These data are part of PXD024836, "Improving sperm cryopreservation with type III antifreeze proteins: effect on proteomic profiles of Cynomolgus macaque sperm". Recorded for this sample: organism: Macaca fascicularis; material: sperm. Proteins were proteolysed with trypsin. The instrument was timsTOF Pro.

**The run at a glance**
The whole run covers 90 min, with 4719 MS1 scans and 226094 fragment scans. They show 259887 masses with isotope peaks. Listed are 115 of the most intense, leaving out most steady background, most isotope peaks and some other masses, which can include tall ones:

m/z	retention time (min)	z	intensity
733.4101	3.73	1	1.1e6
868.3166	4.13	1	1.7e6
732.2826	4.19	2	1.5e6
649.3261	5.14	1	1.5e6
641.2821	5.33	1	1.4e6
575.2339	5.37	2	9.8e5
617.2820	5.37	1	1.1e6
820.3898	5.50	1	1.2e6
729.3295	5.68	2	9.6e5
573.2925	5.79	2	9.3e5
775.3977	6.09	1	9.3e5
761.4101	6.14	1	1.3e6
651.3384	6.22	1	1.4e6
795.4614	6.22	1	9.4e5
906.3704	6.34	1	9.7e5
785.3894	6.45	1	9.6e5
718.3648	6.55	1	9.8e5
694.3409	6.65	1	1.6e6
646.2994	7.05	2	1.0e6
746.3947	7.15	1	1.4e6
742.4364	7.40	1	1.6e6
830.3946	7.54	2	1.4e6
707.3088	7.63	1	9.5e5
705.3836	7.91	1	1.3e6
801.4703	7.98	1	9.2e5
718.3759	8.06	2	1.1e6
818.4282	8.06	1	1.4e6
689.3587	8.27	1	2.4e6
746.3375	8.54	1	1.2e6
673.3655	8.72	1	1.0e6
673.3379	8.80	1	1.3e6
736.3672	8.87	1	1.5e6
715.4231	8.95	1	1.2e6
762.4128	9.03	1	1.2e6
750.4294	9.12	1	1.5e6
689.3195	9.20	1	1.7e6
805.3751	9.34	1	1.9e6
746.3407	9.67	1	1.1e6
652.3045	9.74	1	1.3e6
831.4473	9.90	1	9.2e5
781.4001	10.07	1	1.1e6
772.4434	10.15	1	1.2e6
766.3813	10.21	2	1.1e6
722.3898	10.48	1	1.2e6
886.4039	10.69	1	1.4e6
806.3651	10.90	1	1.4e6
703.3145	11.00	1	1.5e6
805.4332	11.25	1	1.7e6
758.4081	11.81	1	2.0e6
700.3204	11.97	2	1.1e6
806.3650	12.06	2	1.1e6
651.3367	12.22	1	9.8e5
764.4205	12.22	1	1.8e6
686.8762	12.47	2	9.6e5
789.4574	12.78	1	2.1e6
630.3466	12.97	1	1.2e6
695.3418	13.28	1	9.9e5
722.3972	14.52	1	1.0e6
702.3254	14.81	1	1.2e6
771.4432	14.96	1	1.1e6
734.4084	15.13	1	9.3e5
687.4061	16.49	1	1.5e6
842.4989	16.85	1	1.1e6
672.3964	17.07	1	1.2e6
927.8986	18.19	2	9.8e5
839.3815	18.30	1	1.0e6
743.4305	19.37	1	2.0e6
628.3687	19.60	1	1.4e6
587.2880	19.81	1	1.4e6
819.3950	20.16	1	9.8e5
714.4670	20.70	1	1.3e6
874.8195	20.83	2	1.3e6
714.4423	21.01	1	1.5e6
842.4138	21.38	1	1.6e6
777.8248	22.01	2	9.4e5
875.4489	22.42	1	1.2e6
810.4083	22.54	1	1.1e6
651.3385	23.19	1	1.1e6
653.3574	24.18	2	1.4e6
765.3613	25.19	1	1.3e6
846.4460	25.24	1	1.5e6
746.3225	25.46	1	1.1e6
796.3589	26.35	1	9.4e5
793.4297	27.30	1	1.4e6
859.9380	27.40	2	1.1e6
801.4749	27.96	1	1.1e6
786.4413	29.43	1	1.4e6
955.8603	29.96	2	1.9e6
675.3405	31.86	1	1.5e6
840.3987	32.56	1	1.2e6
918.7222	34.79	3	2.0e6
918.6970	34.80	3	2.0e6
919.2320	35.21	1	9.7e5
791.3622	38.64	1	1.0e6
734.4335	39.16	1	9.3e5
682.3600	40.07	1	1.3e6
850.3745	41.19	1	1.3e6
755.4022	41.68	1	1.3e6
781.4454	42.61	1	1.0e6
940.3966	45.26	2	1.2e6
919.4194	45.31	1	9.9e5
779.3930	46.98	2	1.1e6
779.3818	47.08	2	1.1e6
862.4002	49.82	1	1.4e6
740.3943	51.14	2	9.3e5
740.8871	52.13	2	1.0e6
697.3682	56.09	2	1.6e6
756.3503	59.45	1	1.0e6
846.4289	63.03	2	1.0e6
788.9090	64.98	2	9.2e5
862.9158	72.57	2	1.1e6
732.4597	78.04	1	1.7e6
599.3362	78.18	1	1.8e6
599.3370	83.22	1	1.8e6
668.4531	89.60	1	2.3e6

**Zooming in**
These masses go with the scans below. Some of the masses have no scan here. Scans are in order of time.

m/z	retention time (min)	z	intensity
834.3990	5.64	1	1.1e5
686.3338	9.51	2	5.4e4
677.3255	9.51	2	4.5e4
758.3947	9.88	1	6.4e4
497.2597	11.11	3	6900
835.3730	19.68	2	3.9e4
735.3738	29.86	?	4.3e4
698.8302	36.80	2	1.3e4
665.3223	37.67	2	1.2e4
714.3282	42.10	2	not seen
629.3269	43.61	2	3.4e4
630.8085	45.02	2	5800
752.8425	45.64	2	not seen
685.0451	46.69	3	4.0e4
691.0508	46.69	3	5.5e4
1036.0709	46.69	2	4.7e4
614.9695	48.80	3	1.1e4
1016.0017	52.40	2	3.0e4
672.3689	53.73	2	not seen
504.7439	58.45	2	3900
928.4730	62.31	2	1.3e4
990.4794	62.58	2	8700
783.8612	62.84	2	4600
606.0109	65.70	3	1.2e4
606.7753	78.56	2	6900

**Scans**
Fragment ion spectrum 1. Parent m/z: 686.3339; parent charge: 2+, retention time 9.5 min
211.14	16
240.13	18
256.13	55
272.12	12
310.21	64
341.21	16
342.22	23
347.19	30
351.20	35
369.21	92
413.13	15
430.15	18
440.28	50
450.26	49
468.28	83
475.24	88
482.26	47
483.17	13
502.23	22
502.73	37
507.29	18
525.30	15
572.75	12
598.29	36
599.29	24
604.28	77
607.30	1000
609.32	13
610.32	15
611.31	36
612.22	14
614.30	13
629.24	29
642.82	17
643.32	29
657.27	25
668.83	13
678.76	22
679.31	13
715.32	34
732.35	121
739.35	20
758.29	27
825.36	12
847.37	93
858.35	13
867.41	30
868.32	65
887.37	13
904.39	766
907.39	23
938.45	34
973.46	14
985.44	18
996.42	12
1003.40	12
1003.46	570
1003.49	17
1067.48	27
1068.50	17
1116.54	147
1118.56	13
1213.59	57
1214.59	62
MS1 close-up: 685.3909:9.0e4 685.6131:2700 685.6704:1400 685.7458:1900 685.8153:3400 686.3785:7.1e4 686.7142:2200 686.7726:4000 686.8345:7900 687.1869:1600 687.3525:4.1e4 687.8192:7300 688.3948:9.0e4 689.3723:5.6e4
Ion assignments: 211.14 -> PI internal; 256.13 -> b3; 272.12 -> VGD internal; 310.21 -> PIV internal; 341.21 -> a4; 347.19 -> y3; 351.20 -> b4-H2O; 369.21 -> b4; 430.15 -> GDQE internal; 440.28 -> a5; 450.26 -> b5-H2O; 468.28 -> b5; 475.24 -> y4; 482.26 -> PIVGD internal; 502.23 -> y9²⁺; 507.29 -> b6-H2O; 525.30 -> b6; 598.29 -> y11-H2O²⁺; 604.28 -> y5; 607.30 -> y11²⁺; 642.82 -> y12²⁺; 715.32 -> y6-NH3; 732.35 -> y6; 847.37 -> y7; 887.37 -> y8-NH3; 904.39 -> y8; 985.44 -> y9-H2O; 1003.46 -> y9; 1116.54 -> y10; 1213.59 -> y11; 1214.59 -> y11 M+1
Potential peptides:
1. SAPIVGDQEQAEK (99%)

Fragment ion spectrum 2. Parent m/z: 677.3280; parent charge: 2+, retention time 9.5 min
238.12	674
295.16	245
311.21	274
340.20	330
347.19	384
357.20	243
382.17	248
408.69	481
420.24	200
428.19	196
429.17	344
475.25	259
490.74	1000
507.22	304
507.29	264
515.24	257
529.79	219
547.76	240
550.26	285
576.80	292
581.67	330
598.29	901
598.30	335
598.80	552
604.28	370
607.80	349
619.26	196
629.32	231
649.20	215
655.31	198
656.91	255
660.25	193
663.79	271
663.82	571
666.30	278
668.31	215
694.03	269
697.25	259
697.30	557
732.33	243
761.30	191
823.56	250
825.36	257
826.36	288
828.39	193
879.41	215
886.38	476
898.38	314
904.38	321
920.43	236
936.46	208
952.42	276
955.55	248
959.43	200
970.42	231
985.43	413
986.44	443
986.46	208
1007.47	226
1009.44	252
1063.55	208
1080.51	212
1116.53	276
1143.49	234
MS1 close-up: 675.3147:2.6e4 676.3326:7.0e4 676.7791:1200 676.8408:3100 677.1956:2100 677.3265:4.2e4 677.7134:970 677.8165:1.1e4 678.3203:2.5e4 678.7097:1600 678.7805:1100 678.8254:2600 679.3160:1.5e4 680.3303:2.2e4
Against scan 1, this peptide measures about 18.01 Da lighter. The peaks in common include that scan's y3, y4 and y5. Moved by the same mass, divided by the ion's charge: scan 1's y8 to 886.38, y9 to 985.43, y11²⁺ to 598.30.
Ion assignments: 238.12 -> b3-H2O; 347.19 -> y3; 475.25 -> y4; 507.29 -> b6-H2O; 598.30 -> y11²⁺; 604.28 -> y5; 879.41 -> b9; 886.38 -> y8; 985.43 -> y9; 986.44 -> y9 M+1; 1007.47 -> b10; 1080.51 -> y10-H2O
Potential peptides:
1. SAPIVGD(-h2o)QEQAEK (70%)
2. SAPIVGDQE(-h2o)QAEK (15%)

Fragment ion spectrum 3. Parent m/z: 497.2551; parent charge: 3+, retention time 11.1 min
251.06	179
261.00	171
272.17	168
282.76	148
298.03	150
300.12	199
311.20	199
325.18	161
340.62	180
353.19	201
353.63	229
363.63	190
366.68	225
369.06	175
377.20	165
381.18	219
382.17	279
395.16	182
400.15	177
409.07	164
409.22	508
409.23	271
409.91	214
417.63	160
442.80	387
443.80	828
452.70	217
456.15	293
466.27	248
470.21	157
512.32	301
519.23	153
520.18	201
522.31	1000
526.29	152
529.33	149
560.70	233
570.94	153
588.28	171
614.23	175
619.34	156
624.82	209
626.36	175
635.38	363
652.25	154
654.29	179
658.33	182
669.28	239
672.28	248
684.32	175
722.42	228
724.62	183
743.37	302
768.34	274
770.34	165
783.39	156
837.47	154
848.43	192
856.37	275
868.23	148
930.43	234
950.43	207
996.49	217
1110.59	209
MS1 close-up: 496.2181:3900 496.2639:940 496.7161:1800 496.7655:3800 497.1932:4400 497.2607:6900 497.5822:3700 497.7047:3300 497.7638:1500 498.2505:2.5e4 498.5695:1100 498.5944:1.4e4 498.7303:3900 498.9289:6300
Ion assignments: 272.17 -> y2; 353.19 -> a4; 381.18 -> b4; 409.23 -> y3; 522.31 -> y4; 635.38 -> y5; 654.29 -> b6; 658.33 -> b13²⁺; 722.42 -> y6; 768.34 -> b8; 950.43 -> b10-H2O; 996.49 -> y9
Potential peptides:
1. SVGHIC(cam)GGSLIHPR (99%)

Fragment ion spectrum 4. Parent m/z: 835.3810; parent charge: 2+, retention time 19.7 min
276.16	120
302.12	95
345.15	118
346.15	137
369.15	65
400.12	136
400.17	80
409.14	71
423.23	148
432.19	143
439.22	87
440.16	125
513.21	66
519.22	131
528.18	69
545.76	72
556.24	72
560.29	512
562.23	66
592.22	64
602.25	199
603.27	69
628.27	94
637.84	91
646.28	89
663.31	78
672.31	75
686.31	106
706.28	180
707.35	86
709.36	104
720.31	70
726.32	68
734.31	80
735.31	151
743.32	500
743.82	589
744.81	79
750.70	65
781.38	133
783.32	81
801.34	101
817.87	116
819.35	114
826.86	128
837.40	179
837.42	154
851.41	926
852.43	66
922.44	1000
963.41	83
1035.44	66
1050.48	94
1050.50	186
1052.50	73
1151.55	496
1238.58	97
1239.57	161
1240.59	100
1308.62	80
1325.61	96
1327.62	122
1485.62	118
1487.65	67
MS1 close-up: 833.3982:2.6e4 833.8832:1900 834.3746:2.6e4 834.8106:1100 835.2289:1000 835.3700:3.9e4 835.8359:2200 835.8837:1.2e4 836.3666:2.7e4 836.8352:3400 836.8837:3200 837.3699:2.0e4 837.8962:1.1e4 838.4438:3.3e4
Ion assignments: 276.16 -> y2; 423.23 -> y3; 432.19 -> b4; 519.22 -> b5; 560.29 -> y4; 602.25 -> b6-H2O; 663.31 -> y12²⁺; 707.35 -> y5; 734.31 -> y13-H2O²⁺; 743.32 -> y13²⁺; 743.82 -> y13²⁺ M+1; 801.34 -> b8-H2O; 819.35 -> b8; 826.86 -> precursor-NH3²⁺; 851.41 -> y7; 922.44 -> y8; 963.41 -> b10; 1050.50 -> y9; 1151.55 -> y10; 1238.58 -> y11; 1325.61 -> y12
Potential peptides:
1. AIC(cam)SSTQAGSFHFTR (99%)

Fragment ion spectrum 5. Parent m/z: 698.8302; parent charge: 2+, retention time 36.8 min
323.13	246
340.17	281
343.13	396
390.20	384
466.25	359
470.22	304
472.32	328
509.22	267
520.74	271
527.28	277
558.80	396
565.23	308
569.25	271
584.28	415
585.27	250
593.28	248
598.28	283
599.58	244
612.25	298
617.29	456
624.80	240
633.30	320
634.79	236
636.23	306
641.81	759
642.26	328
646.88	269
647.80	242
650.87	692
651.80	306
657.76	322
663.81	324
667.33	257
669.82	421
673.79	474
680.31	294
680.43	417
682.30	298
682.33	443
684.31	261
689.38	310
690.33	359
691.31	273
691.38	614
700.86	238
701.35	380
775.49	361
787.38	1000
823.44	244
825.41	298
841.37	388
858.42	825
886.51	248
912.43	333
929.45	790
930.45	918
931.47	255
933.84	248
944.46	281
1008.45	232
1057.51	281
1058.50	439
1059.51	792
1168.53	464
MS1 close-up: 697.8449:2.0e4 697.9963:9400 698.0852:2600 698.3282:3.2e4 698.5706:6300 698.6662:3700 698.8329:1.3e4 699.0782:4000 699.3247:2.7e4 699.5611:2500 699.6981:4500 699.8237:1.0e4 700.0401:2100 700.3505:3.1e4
Ion assignments: 323.13 -> b3-NH3; 340.17 -> b3; 466.25 -> y4; 520.74 -> y10-NH3²⁺; 584.28 -> y11-H2O²⁺; 593.28 -> b6-NH3; 633.30 -> y12-NH3²⁺; 641.81 -> y12²⁺; 680.31 -> b7-NH3; 682.33 -> y6-H2O; 690.33 -> precursor-NH3²⁺; 787.38 -> y7; 858.42 -> y8; 912.43 -> y9-NH3; 929.45 -> y9; 930.45 -> y9 M+1; 1057.51 -> y10; 1168.53 -> y11-NH3
Potential peptides:
1. NPQQAASSFGPHR (99%)

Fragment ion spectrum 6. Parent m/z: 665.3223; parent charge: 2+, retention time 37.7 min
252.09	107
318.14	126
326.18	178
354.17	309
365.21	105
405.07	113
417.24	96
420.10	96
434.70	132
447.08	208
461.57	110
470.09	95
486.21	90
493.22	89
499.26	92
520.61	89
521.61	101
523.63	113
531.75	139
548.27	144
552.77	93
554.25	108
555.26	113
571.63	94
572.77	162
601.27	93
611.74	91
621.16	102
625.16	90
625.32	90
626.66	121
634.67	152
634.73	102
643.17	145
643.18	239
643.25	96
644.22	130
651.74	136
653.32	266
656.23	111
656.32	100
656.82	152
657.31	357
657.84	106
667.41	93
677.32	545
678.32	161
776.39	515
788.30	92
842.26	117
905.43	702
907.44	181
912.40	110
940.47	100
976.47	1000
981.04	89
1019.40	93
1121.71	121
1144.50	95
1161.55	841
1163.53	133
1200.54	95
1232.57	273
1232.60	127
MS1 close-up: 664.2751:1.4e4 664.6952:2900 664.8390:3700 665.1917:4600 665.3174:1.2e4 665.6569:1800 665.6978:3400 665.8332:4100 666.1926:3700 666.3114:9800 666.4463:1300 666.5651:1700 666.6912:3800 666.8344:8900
Ion assignments: 326.18 -> a4; 354.17 -> b4; 417.24 -> y3; 552.77 -> y9²⁺; 554.25 -> b6; 572.77 -> y10-NH3²⁺; 625.32 -> a7; 653.32 -> b7; 656.32 -> precursor-H2O²⁺; 656.82 -> precursor-H2O²⁺ M+1; 677.32 -> y5; 776.39 -> y6; 905.43 -> y7; 976.47 -> y8; 1161.55 -> y10; 1232.57 -> y11
Potential peptides:
1. PAGQAEVEMIER (99%)

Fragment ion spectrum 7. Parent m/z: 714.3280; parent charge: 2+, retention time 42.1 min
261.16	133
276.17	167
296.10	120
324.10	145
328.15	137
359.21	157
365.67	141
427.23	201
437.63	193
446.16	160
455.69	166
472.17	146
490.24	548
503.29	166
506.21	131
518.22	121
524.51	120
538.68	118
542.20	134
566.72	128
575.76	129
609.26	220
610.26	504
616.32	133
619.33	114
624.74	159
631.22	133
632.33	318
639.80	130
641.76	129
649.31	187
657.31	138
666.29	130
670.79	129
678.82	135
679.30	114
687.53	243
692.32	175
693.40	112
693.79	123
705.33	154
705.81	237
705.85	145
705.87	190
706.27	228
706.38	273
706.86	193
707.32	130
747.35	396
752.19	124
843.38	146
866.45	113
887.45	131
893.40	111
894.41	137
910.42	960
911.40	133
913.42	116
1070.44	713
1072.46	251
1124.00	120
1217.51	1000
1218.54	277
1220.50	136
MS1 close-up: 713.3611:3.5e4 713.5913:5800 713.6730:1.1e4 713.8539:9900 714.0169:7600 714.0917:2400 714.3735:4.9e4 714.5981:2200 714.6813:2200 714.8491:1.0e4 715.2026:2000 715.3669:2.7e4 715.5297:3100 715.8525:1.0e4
Ion assignments: 276.17 -> y2; 365.67 -> y6-NH3²⁺; 503.29 -> y4; 609.26 -> y9²⁺; 632.33 -> y5; 705.33 -> precursor-H2O²⁺; 705.81 -> precursor-NH3²⁺; 747.35 -> y6; 893.40 -> y7-NH3; 910.42 -> y7; 1070.44 -> y8; 1217.51 -> y9
Potential peptides:
1. PIFC(cam)YDEINTR (99%)

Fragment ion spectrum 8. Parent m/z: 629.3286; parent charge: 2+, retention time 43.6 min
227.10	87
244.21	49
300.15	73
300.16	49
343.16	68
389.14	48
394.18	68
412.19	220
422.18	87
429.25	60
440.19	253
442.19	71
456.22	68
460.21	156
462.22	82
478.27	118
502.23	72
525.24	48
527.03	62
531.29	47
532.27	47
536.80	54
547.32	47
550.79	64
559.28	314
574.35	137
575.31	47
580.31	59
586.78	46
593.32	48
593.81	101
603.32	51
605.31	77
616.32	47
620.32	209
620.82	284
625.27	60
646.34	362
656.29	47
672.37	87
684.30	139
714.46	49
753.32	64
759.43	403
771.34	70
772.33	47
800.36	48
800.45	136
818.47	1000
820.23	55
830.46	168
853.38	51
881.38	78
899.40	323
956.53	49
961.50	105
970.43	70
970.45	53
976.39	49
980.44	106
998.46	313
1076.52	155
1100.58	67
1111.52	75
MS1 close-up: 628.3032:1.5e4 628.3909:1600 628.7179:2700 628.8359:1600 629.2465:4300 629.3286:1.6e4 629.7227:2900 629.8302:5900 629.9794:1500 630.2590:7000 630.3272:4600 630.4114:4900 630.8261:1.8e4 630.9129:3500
Ion assignments: 412.19 -> a5; 440.19 -> b5; 460.21 -> PFSQ internal; 478.27 -> y8²⁺; 559.28 -> PFSQV internal; 574.35 -> y5; 593.81 -> y11²⁺; 620.32 -> precursor-H2O²⁺; 620.82 -> precursor-NH3²⁺; 684.30 -> b7; 753.32 -> b8-H2O; 771.34 -> b8; 800.45 -> y7-H2O; 818.47 -> y7; 881.38 -> b9-H2O; 899.40 -> b9; 980.44 -> b10-H2O; 998.46 -> b10; 1111.52 -> b11
Potential peptides:
1. ASGSHPFSQVLK (99%)

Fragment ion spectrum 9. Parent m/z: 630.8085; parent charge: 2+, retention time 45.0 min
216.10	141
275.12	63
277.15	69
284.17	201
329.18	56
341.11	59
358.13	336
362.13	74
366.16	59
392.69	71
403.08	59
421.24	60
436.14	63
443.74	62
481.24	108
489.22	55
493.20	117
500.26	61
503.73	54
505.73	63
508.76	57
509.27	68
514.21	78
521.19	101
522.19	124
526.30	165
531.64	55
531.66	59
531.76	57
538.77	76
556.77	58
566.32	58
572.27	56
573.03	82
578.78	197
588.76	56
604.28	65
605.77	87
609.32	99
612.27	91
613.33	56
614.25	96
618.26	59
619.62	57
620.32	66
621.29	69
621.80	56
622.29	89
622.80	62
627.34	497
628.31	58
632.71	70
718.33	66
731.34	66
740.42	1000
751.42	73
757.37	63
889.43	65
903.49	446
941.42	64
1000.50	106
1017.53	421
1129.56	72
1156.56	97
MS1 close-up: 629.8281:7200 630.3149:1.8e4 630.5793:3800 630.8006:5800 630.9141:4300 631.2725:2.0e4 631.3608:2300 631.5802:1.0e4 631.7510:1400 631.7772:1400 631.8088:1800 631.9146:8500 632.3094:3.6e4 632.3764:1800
Ion assignments: 216.10 -> a2; 284.17 -> y2; 341.11 -> b3-NH3; 358.13 -> b3; 481.24 -> TELH internal; 493.20 -> a4; 500.26 -> y8-H2O²⁺; 509.27 -> y8²⁺; 521.19 -> b4; 526.30 -> y4; 621.80 -> precursor-H2O²⁺; 622.29 -> precursor-NH3²⁺; 627.34 -> y5; 740.42 -> y6; 903.49 -> y7; 1000.50 -> y8-NH3; 1017.53 -> y8
Potential peptides:
1. NENYLTELHK (99%)

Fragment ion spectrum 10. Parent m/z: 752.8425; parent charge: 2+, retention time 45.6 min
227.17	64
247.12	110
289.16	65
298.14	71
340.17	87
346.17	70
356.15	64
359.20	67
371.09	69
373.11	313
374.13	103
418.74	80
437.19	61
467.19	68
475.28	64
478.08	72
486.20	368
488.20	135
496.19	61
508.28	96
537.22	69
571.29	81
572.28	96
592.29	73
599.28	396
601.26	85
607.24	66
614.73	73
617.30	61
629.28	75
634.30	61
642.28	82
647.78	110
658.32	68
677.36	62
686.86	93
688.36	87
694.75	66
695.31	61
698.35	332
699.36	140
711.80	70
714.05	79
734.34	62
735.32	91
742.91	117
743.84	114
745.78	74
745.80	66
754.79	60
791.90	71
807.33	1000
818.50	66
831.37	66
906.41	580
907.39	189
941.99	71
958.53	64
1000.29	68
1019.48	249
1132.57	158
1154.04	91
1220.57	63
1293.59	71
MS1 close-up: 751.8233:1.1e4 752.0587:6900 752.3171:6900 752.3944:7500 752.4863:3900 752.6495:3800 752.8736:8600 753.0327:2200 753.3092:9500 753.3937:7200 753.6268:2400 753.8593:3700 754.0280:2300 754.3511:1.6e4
Ion assignments: 227.17 -> LL internal; 289.16 -> y2; 373.11 -> b3; 486.20 -> b4; 571.29 -> a5; 599.28 -> b5; 695.31 -> y12-H2O²⁺; 698.35 -> b6; 743.84 -> precursor-H2O²⁺; 807.33 -> y7; 906.41 -> y8; 1019.48 -> y9; 1132.57 -> y10
Potential peptides:
1. PDC(cam)LLVGTNMDNR (90%)

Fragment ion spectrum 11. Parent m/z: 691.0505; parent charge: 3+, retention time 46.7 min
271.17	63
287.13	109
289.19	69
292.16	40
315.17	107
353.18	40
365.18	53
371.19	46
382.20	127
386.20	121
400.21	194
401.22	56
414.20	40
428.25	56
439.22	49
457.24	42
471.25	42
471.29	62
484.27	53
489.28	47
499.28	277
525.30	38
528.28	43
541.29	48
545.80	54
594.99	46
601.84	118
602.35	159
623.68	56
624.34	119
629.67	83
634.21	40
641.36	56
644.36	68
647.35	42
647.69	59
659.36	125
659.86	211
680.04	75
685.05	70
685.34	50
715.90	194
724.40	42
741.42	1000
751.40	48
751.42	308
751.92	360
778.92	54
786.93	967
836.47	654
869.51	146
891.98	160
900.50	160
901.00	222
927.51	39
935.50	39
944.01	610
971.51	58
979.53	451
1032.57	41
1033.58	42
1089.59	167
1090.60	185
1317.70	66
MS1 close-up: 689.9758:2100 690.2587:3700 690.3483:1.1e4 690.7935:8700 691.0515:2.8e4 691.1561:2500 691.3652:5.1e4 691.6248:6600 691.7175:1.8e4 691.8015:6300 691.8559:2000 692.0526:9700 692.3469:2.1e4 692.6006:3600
Ion assignments: 271.17 -> y2-NH3; 287.13 -> ASQ internal; 292.16 -> YK internal; 315.17 -> SQV internal; 371.19 -> AALD internal; 382.20 -> b4-H2O; 386.20 -> ASQV internal; 400.21 -> b4; 471.25 -> y4-NH3; 471.29 -> a5; 499.28 -> b5; 601.84 -> y11²⁺; 602.35 -> y11²⁺ M+1; 624.34 -> b7-NH3; 629.67 -> y18³⁺; 641.36 -> b7; 644.36 -> y6; 659.36 -> y12²⁺; 685.05 -> precursor-H2O³⁺; 715.90 -> y13²⁺; 724.40 -> y7-NH3; 741.42 -> y7; 751.42 -> y14²⁺; 751.92 -> y14²⁺ M+1; 786.93 -> y15²⁺; 836.47 -> y16²⁺; 869.51 -> y8; 891.98 -> y17-NH3²⁺; 900.50 -> y17²⁺; 901.00 -> y17²⁺ M+1; 935.50 -> y18-NH3²⁺; 944.01 -> y18²⁺; 979.53 -> y19²⁺; 1032.57 -> y9; 1033.58 -> y9 M+1; 1089.59 -> y10; 1090.60 -> y10 M+1; 1317.70 -> y12
Potential peptides:
1. IASQVAALDLGYKPGVEAIR (99%)

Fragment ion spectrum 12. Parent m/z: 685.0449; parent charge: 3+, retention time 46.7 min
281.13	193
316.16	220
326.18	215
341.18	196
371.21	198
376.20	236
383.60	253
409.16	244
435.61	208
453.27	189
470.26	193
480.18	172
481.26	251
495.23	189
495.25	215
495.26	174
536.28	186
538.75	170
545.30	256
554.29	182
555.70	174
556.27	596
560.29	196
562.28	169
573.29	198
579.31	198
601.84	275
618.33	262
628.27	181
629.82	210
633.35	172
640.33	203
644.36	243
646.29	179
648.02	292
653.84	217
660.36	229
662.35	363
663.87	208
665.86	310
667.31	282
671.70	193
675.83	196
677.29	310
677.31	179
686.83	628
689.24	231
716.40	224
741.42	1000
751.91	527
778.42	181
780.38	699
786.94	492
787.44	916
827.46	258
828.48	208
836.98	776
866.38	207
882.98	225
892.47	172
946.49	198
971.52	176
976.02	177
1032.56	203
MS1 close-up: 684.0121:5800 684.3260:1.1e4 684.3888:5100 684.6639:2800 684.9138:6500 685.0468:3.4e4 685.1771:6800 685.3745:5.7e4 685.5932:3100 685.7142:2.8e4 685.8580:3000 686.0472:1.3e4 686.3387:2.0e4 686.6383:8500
Ion assignments: 371.21 -> y7²⁺; 545.30 -> y10²⁺; 601.84 -> y11²⁺; 644.36 -> y6; 741.42 -> y7; 827.46 -> y16²⁺; 882.98 -> y17-NH3²⁺; 1032.56 -> y9
Potential peptides:
1. IASQVAALD(-h2o)LGYKPGVEAIR (15%)
2. IAS(-h2o)QVAALDLGYKPGVEAIR (15%)

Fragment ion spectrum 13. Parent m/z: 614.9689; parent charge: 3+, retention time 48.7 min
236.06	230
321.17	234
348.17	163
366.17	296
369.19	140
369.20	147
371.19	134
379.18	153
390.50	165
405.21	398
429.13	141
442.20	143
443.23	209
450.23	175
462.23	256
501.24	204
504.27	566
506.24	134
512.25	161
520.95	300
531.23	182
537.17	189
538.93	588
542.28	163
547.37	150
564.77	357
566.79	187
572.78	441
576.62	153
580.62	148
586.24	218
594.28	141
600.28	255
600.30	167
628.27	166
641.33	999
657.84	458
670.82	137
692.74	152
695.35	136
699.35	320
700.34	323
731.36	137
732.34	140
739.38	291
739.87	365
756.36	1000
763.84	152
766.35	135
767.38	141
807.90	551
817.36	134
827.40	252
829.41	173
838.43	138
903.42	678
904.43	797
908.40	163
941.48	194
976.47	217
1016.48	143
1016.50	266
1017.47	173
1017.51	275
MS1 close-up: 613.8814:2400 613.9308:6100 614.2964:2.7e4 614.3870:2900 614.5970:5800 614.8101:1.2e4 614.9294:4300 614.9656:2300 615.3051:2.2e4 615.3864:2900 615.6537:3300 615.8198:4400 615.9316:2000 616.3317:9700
Ion assignments: 321.17 -> y5²⁺; 366.17 -> b3; 405.21 -> y3; 462.23 -> b8-NH3²⁺; 504.27 -> y4; 538.93 -> y13³⁺; 572.78 -> y9²⁺; 641.33 -> y5; 657.84 -> y11²⁺; 699.35 -> b6; 739.38 -> y12²⁺; 739.87 -> y12²⁺ M+1; 756.36 -> y6; 807.90 -> y13²⁺; 827.40 -> b7; 903.42 -> y7; 1016.50 -> y8; 1017.51 -> y8 M+1
Potential peptides:
1. DIHYGLQLFDHVTER (99%)

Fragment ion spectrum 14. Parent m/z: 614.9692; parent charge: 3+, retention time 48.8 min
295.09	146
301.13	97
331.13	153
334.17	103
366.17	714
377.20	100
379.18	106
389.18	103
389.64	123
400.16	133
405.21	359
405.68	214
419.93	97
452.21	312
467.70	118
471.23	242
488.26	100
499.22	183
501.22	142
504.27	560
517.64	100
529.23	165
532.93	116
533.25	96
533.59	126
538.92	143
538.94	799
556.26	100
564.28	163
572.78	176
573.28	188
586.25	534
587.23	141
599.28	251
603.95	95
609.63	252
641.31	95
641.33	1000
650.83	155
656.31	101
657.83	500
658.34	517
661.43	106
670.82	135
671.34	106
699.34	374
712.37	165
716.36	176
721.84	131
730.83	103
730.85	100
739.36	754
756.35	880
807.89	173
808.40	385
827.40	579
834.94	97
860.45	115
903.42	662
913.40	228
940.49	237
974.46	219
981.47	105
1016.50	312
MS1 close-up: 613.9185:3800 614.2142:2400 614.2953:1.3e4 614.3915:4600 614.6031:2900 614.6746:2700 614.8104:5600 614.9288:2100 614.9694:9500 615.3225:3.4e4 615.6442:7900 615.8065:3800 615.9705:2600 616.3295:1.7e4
The same precursor as scan 13 and at about the same time. Shared peaks include that scan's y5, y6, y7, y8, y9²⁺, y11²⁺, y12²⁺ and y13²⁺.
Ion assignments: 301.13 -> HY internal; 334.17 -> YGL internal; 366.17 -> b3; 400.16 -> FDH internal; 405.21 -> y3; 405.68 -> b7-NH3²⁺; 452.21 -> y7²⁺; 471.23 -> IHYG internal; 499.22 -> FDHV internal; 504.27 -> y4; 529.23 -> b4; 572.78 -> y9²⁺; 573.28 -> y9²⁺ M+1; 586.25 -> b5; 641.33 -> y5; 657.83 -> y11²⁺; 671.34 -> a6; 699.34 -> b6; 730.85 -> y12-NH3²⁺; 739.36 -> y12²⁺; 756.35 -> y6; 807.89 -> y13²⁺; 827.40 -> b7; 903.42 -> y7; 940.49 -> b8; 1016.50 -> y8
Potential peptides:
1. DIHYGLQLFDHVTER (99%)

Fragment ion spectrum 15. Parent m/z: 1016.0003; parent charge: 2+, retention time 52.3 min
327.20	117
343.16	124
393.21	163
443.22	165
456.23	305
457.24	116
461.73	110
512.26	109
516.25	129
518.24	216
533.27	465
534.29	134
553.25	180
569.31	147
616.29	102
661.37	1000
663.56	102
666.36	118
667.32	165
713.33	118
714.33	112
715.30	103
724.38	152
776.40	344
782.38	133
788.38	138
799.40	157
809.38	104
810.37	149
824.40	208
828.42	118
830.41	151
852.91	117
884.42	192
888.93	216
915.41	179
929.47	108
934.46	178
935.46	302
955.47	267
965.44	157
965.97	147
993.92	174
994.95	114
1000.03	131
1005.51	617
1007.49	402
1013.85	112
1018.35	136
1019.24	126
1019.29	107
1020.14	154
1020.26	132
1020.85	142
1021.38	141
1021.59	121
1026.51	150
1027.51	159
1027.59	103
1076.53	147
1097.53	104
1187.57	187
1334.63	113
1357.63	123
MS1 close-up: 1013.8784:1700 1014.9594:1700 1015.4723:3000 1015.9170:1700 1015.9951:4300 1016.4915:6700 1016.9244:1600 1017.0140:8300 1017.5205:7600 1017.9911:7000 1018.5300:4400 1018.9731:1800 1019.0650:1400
Ion assignments: 327.20 -> b4; 456.23 -> b5; 516.25 -> y4-NH3; 533.27 -> y4; 569.31 -> b6; 661.37 -> y5; 667.32 -> y12²⁺; 776.40 -> y6; 788.38 -> y14²⁺; 809.38 -> b8-H2O; 830.41 -> y7-NH3; 852.91 -> y15²⁺; 934.46 -> y8; 955.47 -> b9; 1005.51 -> y9; 1007.49 -> precursor-NH3²⁺; 1026.51 -> b10; 1027.51 -> b10 M+1; 1076.53 -> y10; 1097.53 -> b11; 1187.57 -> y11-NH3
Potential peptides:
1. AALAELEEQAASADKPNFR (90%)

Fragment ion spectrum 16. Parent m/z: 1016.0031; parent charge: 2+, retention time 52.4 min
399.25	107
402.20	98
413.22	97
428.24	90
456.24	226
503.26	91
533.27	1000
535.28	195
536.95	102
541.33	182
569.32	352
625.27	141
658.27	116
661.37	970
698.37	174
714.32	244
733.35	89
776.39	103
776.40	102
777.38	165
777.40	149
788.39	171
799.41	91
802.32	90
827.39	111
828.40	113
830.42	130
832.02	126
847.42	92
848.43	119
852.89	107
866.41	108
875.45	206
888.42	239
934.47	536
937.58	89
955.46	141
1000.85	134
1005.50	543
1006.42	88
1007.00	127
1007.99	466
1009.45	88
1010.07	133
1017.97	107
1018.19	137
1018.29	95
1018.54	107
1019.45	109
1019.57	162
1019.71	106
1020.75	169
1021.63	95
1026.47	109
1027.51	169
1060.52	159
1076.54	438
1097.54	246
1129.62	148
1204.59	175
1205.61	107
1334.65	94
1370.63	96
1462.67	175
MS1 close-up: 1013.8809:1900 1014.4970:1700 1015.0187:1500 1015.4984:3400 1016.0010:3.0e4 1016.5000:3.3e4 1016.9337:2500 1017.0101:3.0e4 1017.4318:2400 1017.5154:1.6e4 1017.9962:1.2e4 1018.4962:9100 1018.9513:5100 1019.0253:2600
Same precursor as scan 15 and at about the same time. Recurring here: that scan's b11, y4, y5, y6, y8, y9, y10 and y14²⁺.
Ion assignments: 428.24 -> a5; 456.24 -> b5; 503.26 -> y9²⁺; 533.27 -> y4; 541.33 -> a6; 569.32 -> b6; 661.37 -> y5; 698.37 -> b7; 776.40 -> y6; 788.39 -> y14²⁺; 830.42 -> y7-NH3; 888.42 -> y16²⁺; 934.47 -> y8; 955.46 -> b9; 1005.50 -> y9; 1007.00 -> precursor-H2O²⁺; 1076.54 -> y10; 1097.54 -> b11; 1204.59 -> y11; 1370.63 -> b14; 1462.67 -> y13
Potential peptides:
1. AALAELEEQAASADKPNFR (99%)

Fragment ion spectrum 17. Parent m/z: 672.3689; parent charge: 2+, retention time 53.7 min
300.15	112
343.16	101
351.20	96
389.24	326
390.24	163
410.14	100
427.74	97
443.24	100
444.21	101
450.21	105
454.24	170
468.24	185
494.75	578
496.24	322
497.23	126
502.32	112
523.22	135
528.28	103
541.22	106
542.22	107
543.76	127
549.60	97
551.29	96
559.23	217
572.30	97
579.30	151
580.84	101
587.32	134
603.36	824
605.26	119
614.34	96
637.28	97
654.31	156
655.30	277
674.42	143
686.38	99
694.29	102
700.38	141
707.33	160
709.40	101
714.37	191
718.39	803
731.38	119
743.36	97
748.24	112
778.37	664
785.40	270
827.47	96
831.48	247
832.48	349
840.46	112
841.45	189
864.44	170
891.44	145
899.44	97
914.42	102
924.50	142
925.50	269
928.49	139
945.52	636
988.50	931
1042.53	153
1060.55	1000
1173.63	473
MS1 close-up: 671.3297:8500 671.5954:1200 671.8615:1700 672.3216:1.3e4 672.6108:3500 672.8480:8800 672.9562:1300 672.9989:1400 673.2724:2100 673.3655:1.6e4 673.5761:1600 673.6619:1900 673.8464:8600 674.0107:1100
Ion assignments: 300.15 -> AID internal; 343.16 -> IDN internal; 389.24 -> y3; 496.24 -> b5-NH3; 502.32 -> y4; 587.32 -> y10²⁺; 603.36 -> y5; 700.38 -> y6-H2O; 718.39 -> y6; 831.48 -> y7; 928.49 -> y8-NH3; 945.52 -> y8; 1042.53 -> y9-H2O; 1060.55 -> y9; 1173.63 -> y10
Potential peptides:
1. VAIDNLDTILEK (99%)

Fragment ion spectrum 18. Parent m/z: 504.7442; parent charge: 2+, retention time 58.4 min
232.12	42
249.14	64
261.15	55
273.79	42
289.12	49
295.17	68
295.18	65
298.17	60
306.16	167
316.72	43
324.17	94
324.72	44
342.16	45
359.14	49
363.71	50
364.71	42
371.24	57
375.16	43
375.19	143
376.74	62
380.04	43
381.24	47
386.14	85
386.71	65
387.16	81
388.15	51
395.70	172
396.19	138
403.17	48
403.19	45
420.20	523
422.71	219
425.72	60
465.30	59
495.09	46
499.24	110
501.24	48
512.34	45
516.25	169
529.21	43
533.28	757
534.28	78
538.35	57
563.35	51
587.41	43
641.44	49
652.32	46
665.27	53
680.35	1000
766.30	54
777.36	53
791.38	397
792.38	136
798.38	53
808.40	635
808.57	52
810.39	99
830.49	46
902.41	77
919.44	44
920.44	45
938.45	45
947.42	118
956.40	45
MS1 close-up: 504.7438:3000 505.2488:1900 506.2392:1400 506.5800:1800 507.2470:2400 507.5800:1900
Ion assignments: 261.15 -> FL internal; 306.16 -> y2; 396.19 -> y6-NH3²⁺; 403.17 -> y3-NH3; 420.20 -> y3; 516.25 -> y4-NH3; 533.28 -> y4; 680.35 -> y5; 791.38 -> y6-NH3; 808.40 -> y6; 919.44 -> y7-H2O; 920.44 -> y7-H2O M+1
Potential peptides:
1. AEQFLNMR (99%)

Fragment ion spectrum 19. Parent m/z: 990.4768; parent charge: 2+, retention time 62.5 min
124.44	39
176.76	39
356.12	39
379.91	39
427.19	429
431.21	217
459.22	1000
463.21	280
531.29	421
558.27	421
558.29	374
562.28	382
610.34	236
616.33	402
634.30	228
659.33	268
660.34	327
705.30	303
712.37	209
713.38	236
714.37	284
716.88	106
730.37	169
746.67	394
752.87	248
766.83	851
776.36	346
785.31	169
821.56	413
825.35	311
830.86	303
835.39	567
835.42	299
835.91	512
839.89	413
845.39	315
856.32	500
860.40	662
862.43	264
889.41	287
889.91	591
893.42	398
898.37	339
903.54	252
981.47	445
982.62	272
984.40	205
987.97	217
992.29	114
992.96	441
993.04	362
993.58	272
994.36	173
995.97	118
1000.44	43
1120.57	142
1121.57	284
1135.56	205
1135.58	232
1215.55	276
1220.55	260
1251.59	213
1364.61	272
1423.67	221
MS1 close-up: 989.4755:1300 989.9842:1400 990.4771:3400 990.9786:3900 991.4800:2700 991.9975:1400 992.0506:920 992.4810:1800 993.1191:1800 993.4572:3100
Ion assignments: 459.22 -> b4; 558.29 -> b5; 616.33 -> y6; 659.33 -> b6; 712.37 -> b7-H2O; 730.37 -> b7; 752.87 -> y14-NH3²⁺; 766.83 -> b14-NH3²⁺; 830.86 -> b15-NH3²⁺; 845.39 -> b8; 860.40 -> y8; 981.47 -> precursor-H2O²⁺; 1120.57 -> b10; 1135.58 -> y10; 1364.61 -> b12
Potential peptides:
1. PVDFVTADKFDENAQVGK (70%)

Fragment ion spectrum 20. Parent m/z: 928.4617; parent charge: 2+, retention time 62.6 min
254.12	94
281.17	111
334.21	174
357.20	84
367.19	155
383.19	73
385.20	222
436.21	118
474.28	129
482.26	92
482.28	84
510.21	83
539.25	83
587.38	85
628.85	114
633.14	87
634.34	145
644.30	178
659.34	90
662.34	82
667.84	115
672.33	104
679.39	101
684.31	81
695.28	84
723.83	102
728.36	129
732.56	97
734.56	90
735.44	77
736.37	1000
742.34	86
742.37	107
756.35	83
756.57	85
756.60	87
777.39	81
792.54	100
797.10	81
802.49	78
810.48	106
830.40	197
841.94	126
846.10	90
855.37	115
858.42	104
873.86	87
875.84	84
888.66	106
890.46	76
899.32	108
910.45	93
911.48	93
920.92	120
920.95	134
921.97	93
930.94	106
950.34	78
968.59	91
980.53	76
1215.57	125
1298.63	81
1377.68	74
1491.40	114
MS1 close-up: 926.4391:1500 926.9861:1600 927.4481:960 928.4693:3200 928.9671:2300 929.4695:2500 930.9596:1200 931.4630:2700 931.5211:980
Ion assignments: 254.12 -> b3-H2O; 367.19 -> b4-H2O; 482.26 -> b5; 662.34 -> b7-H2O; 736.37 -> y13²⁺
Potential peptides:
1. SPSLPPTSPC(cam)PALAFWK (60%)

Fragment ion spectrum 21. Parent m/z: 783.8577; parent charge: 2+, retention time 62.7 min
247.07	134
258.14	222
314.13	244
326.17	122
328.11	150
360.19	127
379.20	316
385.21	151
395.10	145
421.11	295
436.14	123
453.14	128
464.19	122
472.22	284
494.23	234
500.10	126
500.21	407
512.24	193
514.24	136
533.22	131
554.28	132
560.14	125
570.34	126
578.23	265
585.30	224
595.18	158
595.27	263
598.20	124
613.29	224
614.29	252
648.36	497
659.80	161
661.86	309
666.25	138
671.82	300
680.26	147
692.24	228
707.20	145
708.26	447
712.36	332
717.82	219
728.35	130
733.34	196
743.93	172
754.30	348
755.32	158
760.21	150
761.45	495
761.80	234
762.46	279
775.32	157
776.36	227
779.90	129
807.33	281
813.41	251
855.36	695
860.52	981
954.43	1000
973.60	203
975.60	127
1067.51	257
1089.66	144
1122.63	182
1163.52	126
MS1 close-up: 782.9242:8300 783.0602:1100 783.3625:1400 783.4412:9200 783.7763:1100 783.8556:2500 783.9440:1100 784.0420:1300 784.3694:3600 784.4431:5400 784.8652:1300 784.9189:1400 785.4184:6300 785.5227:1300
Ion assignments: 314.13 -> b3; 379.20 -> y3; 494.23 -> y4; 500.21 -> b4; 512.24 -> PDWL internal; 585.30 -> a5; 595.27 -> b5-H2O; 613.29 -> b5; 712.36 -> b6; 733.34 -> y12²⁺; 754.30 -> y6; 813.41 -> b7; 855.36 -> y7; 954.43 -> y8; 1067.51 -> y9
Potential peptides:
1. TPDWLVTMEN(deam)GFR (98%)

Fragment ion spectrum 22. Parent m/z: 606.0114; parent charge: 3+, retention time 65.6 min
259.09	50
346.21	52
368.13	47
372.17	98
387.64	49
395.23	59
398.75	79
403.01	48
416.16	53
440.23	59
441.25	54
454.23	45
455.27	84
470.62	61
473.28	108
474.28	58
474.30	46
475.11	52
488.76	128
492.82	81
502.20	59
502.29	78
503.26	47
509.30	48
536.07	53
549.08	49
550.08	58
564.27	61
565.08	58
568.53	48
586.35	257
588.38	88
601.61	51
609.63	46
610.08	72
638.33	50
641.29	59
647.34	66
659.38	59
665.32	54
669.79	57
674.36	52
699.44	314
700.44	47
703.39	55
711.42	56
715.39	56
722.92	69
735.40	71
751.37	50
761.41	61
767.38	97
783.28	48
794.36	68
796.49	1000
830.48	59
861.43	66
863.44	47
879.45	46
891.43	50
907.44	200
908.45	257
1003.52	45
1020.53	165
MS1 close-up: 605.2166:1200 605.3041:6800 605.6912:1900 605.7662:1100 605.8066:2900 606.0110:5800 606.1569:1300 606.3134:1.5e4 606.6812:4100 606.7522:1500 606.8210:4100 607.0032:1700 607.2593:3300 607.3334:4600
Ion assignments: 372.17 -> b3; 398.75 -> y7²⁺; 454.23 -> b7²⁺; 455.27 -> y4-H2O; 473.28 -> y4; 502.29 -> KPYI internal; 509.30 -> PLIQG internal; 586.35 -> y5; 699.44 -> y6; 796.49 -> y7; 879.45 -> a7; 907.44 -> b7; 1020.53 -> b8
Potential peptides:
1. IEEFKPYIPLIQGLR (90%)

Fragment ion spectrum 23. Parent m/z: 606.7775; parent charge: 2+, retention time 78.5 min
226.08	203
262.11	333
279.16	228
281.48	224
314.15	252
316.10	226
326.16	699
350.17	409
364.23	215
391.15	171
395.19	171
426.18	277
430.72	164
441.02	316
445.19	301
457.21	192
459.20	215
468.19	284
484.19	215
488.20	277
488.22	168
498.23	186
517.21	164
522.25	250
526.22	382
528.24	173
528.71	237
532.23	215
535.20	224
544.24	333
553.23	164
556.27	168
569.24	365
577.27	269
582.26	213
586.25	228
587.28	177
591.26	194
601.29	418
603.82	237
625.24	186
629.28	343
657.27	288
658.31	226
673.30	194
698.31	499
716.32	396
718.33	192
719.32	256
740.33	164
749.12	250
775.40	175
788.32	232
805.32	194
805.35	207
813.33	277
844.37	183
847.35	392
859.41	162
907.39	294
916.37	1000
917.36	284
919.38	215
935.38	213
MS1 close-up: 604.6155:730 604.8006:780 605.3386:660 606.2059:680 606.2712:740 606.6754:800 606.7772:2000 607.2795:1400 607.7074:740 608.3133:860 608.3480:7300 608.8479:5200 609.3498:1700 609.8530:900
Ion assignments: 262.11 -> b2; 279.16 -> y2; 391.15 -> b3; 488.20 -> b4; 544.24 -> PLDMS internal; 601.29 -> b5; 698.31 -> b6-H2O; 716.32 -> b6; 847.35 -> b7; 916.37 -> b8-H2O; 917.36 -> b8-NH3
Potential peptides:
1. FNEPLDMSLF (98%)

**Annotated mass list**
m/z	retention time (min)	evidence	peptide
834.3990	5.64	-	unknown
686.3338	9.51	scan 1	SAPIVGDQEQAEK
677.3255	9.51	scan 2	SAPIVGD(-h2o)QEQAEK (site uncertain)
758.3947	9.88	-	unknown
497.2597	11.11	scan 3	SVGHIC(cam)GGSLIHPR
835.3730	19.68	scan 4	AIC(cam)SSTQAGSFHFTR
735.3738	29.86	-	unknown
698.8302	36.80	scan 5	NPQQAASSFGPHR
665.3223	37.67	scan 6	PAGQAEVEMIER
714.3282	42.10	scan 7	PIFC(cam)YDEINTR
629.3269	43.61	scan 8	ASGSHPFSQVLK
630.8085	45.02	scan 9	NENYLTELHK
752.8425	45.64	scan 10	PDC(cam)LLVGTNMDNR
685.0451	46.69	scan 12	IASQVAALD(-h2o)LGYKPGVEAIR (only a guess)
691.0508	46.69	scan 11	IASQVAALDLGYKPGVEAIR
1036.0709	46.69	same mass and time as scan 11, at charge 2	IASQVAALDLGYKPGVEAIR
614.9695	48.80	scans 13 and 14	DIHYGLQLFDHVTER
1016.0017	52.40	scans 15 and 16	AALAELEEQAASADKPNFR
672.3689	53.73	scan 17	VAIDNLDTILEK
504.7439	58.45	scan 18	AEQFLNMR
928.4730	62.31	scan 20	SPSLPPTSPC(cam)PALAFWK (uncertain)
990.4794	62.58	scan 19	PVDFVTADKFDENAQVGK (uncertain)
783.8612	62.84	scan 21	TPDWLVTMEN(deam)GFR
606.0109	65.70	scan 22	IEEFKPYIPLIQGLR
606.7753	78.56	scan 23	FNEPLDMSLF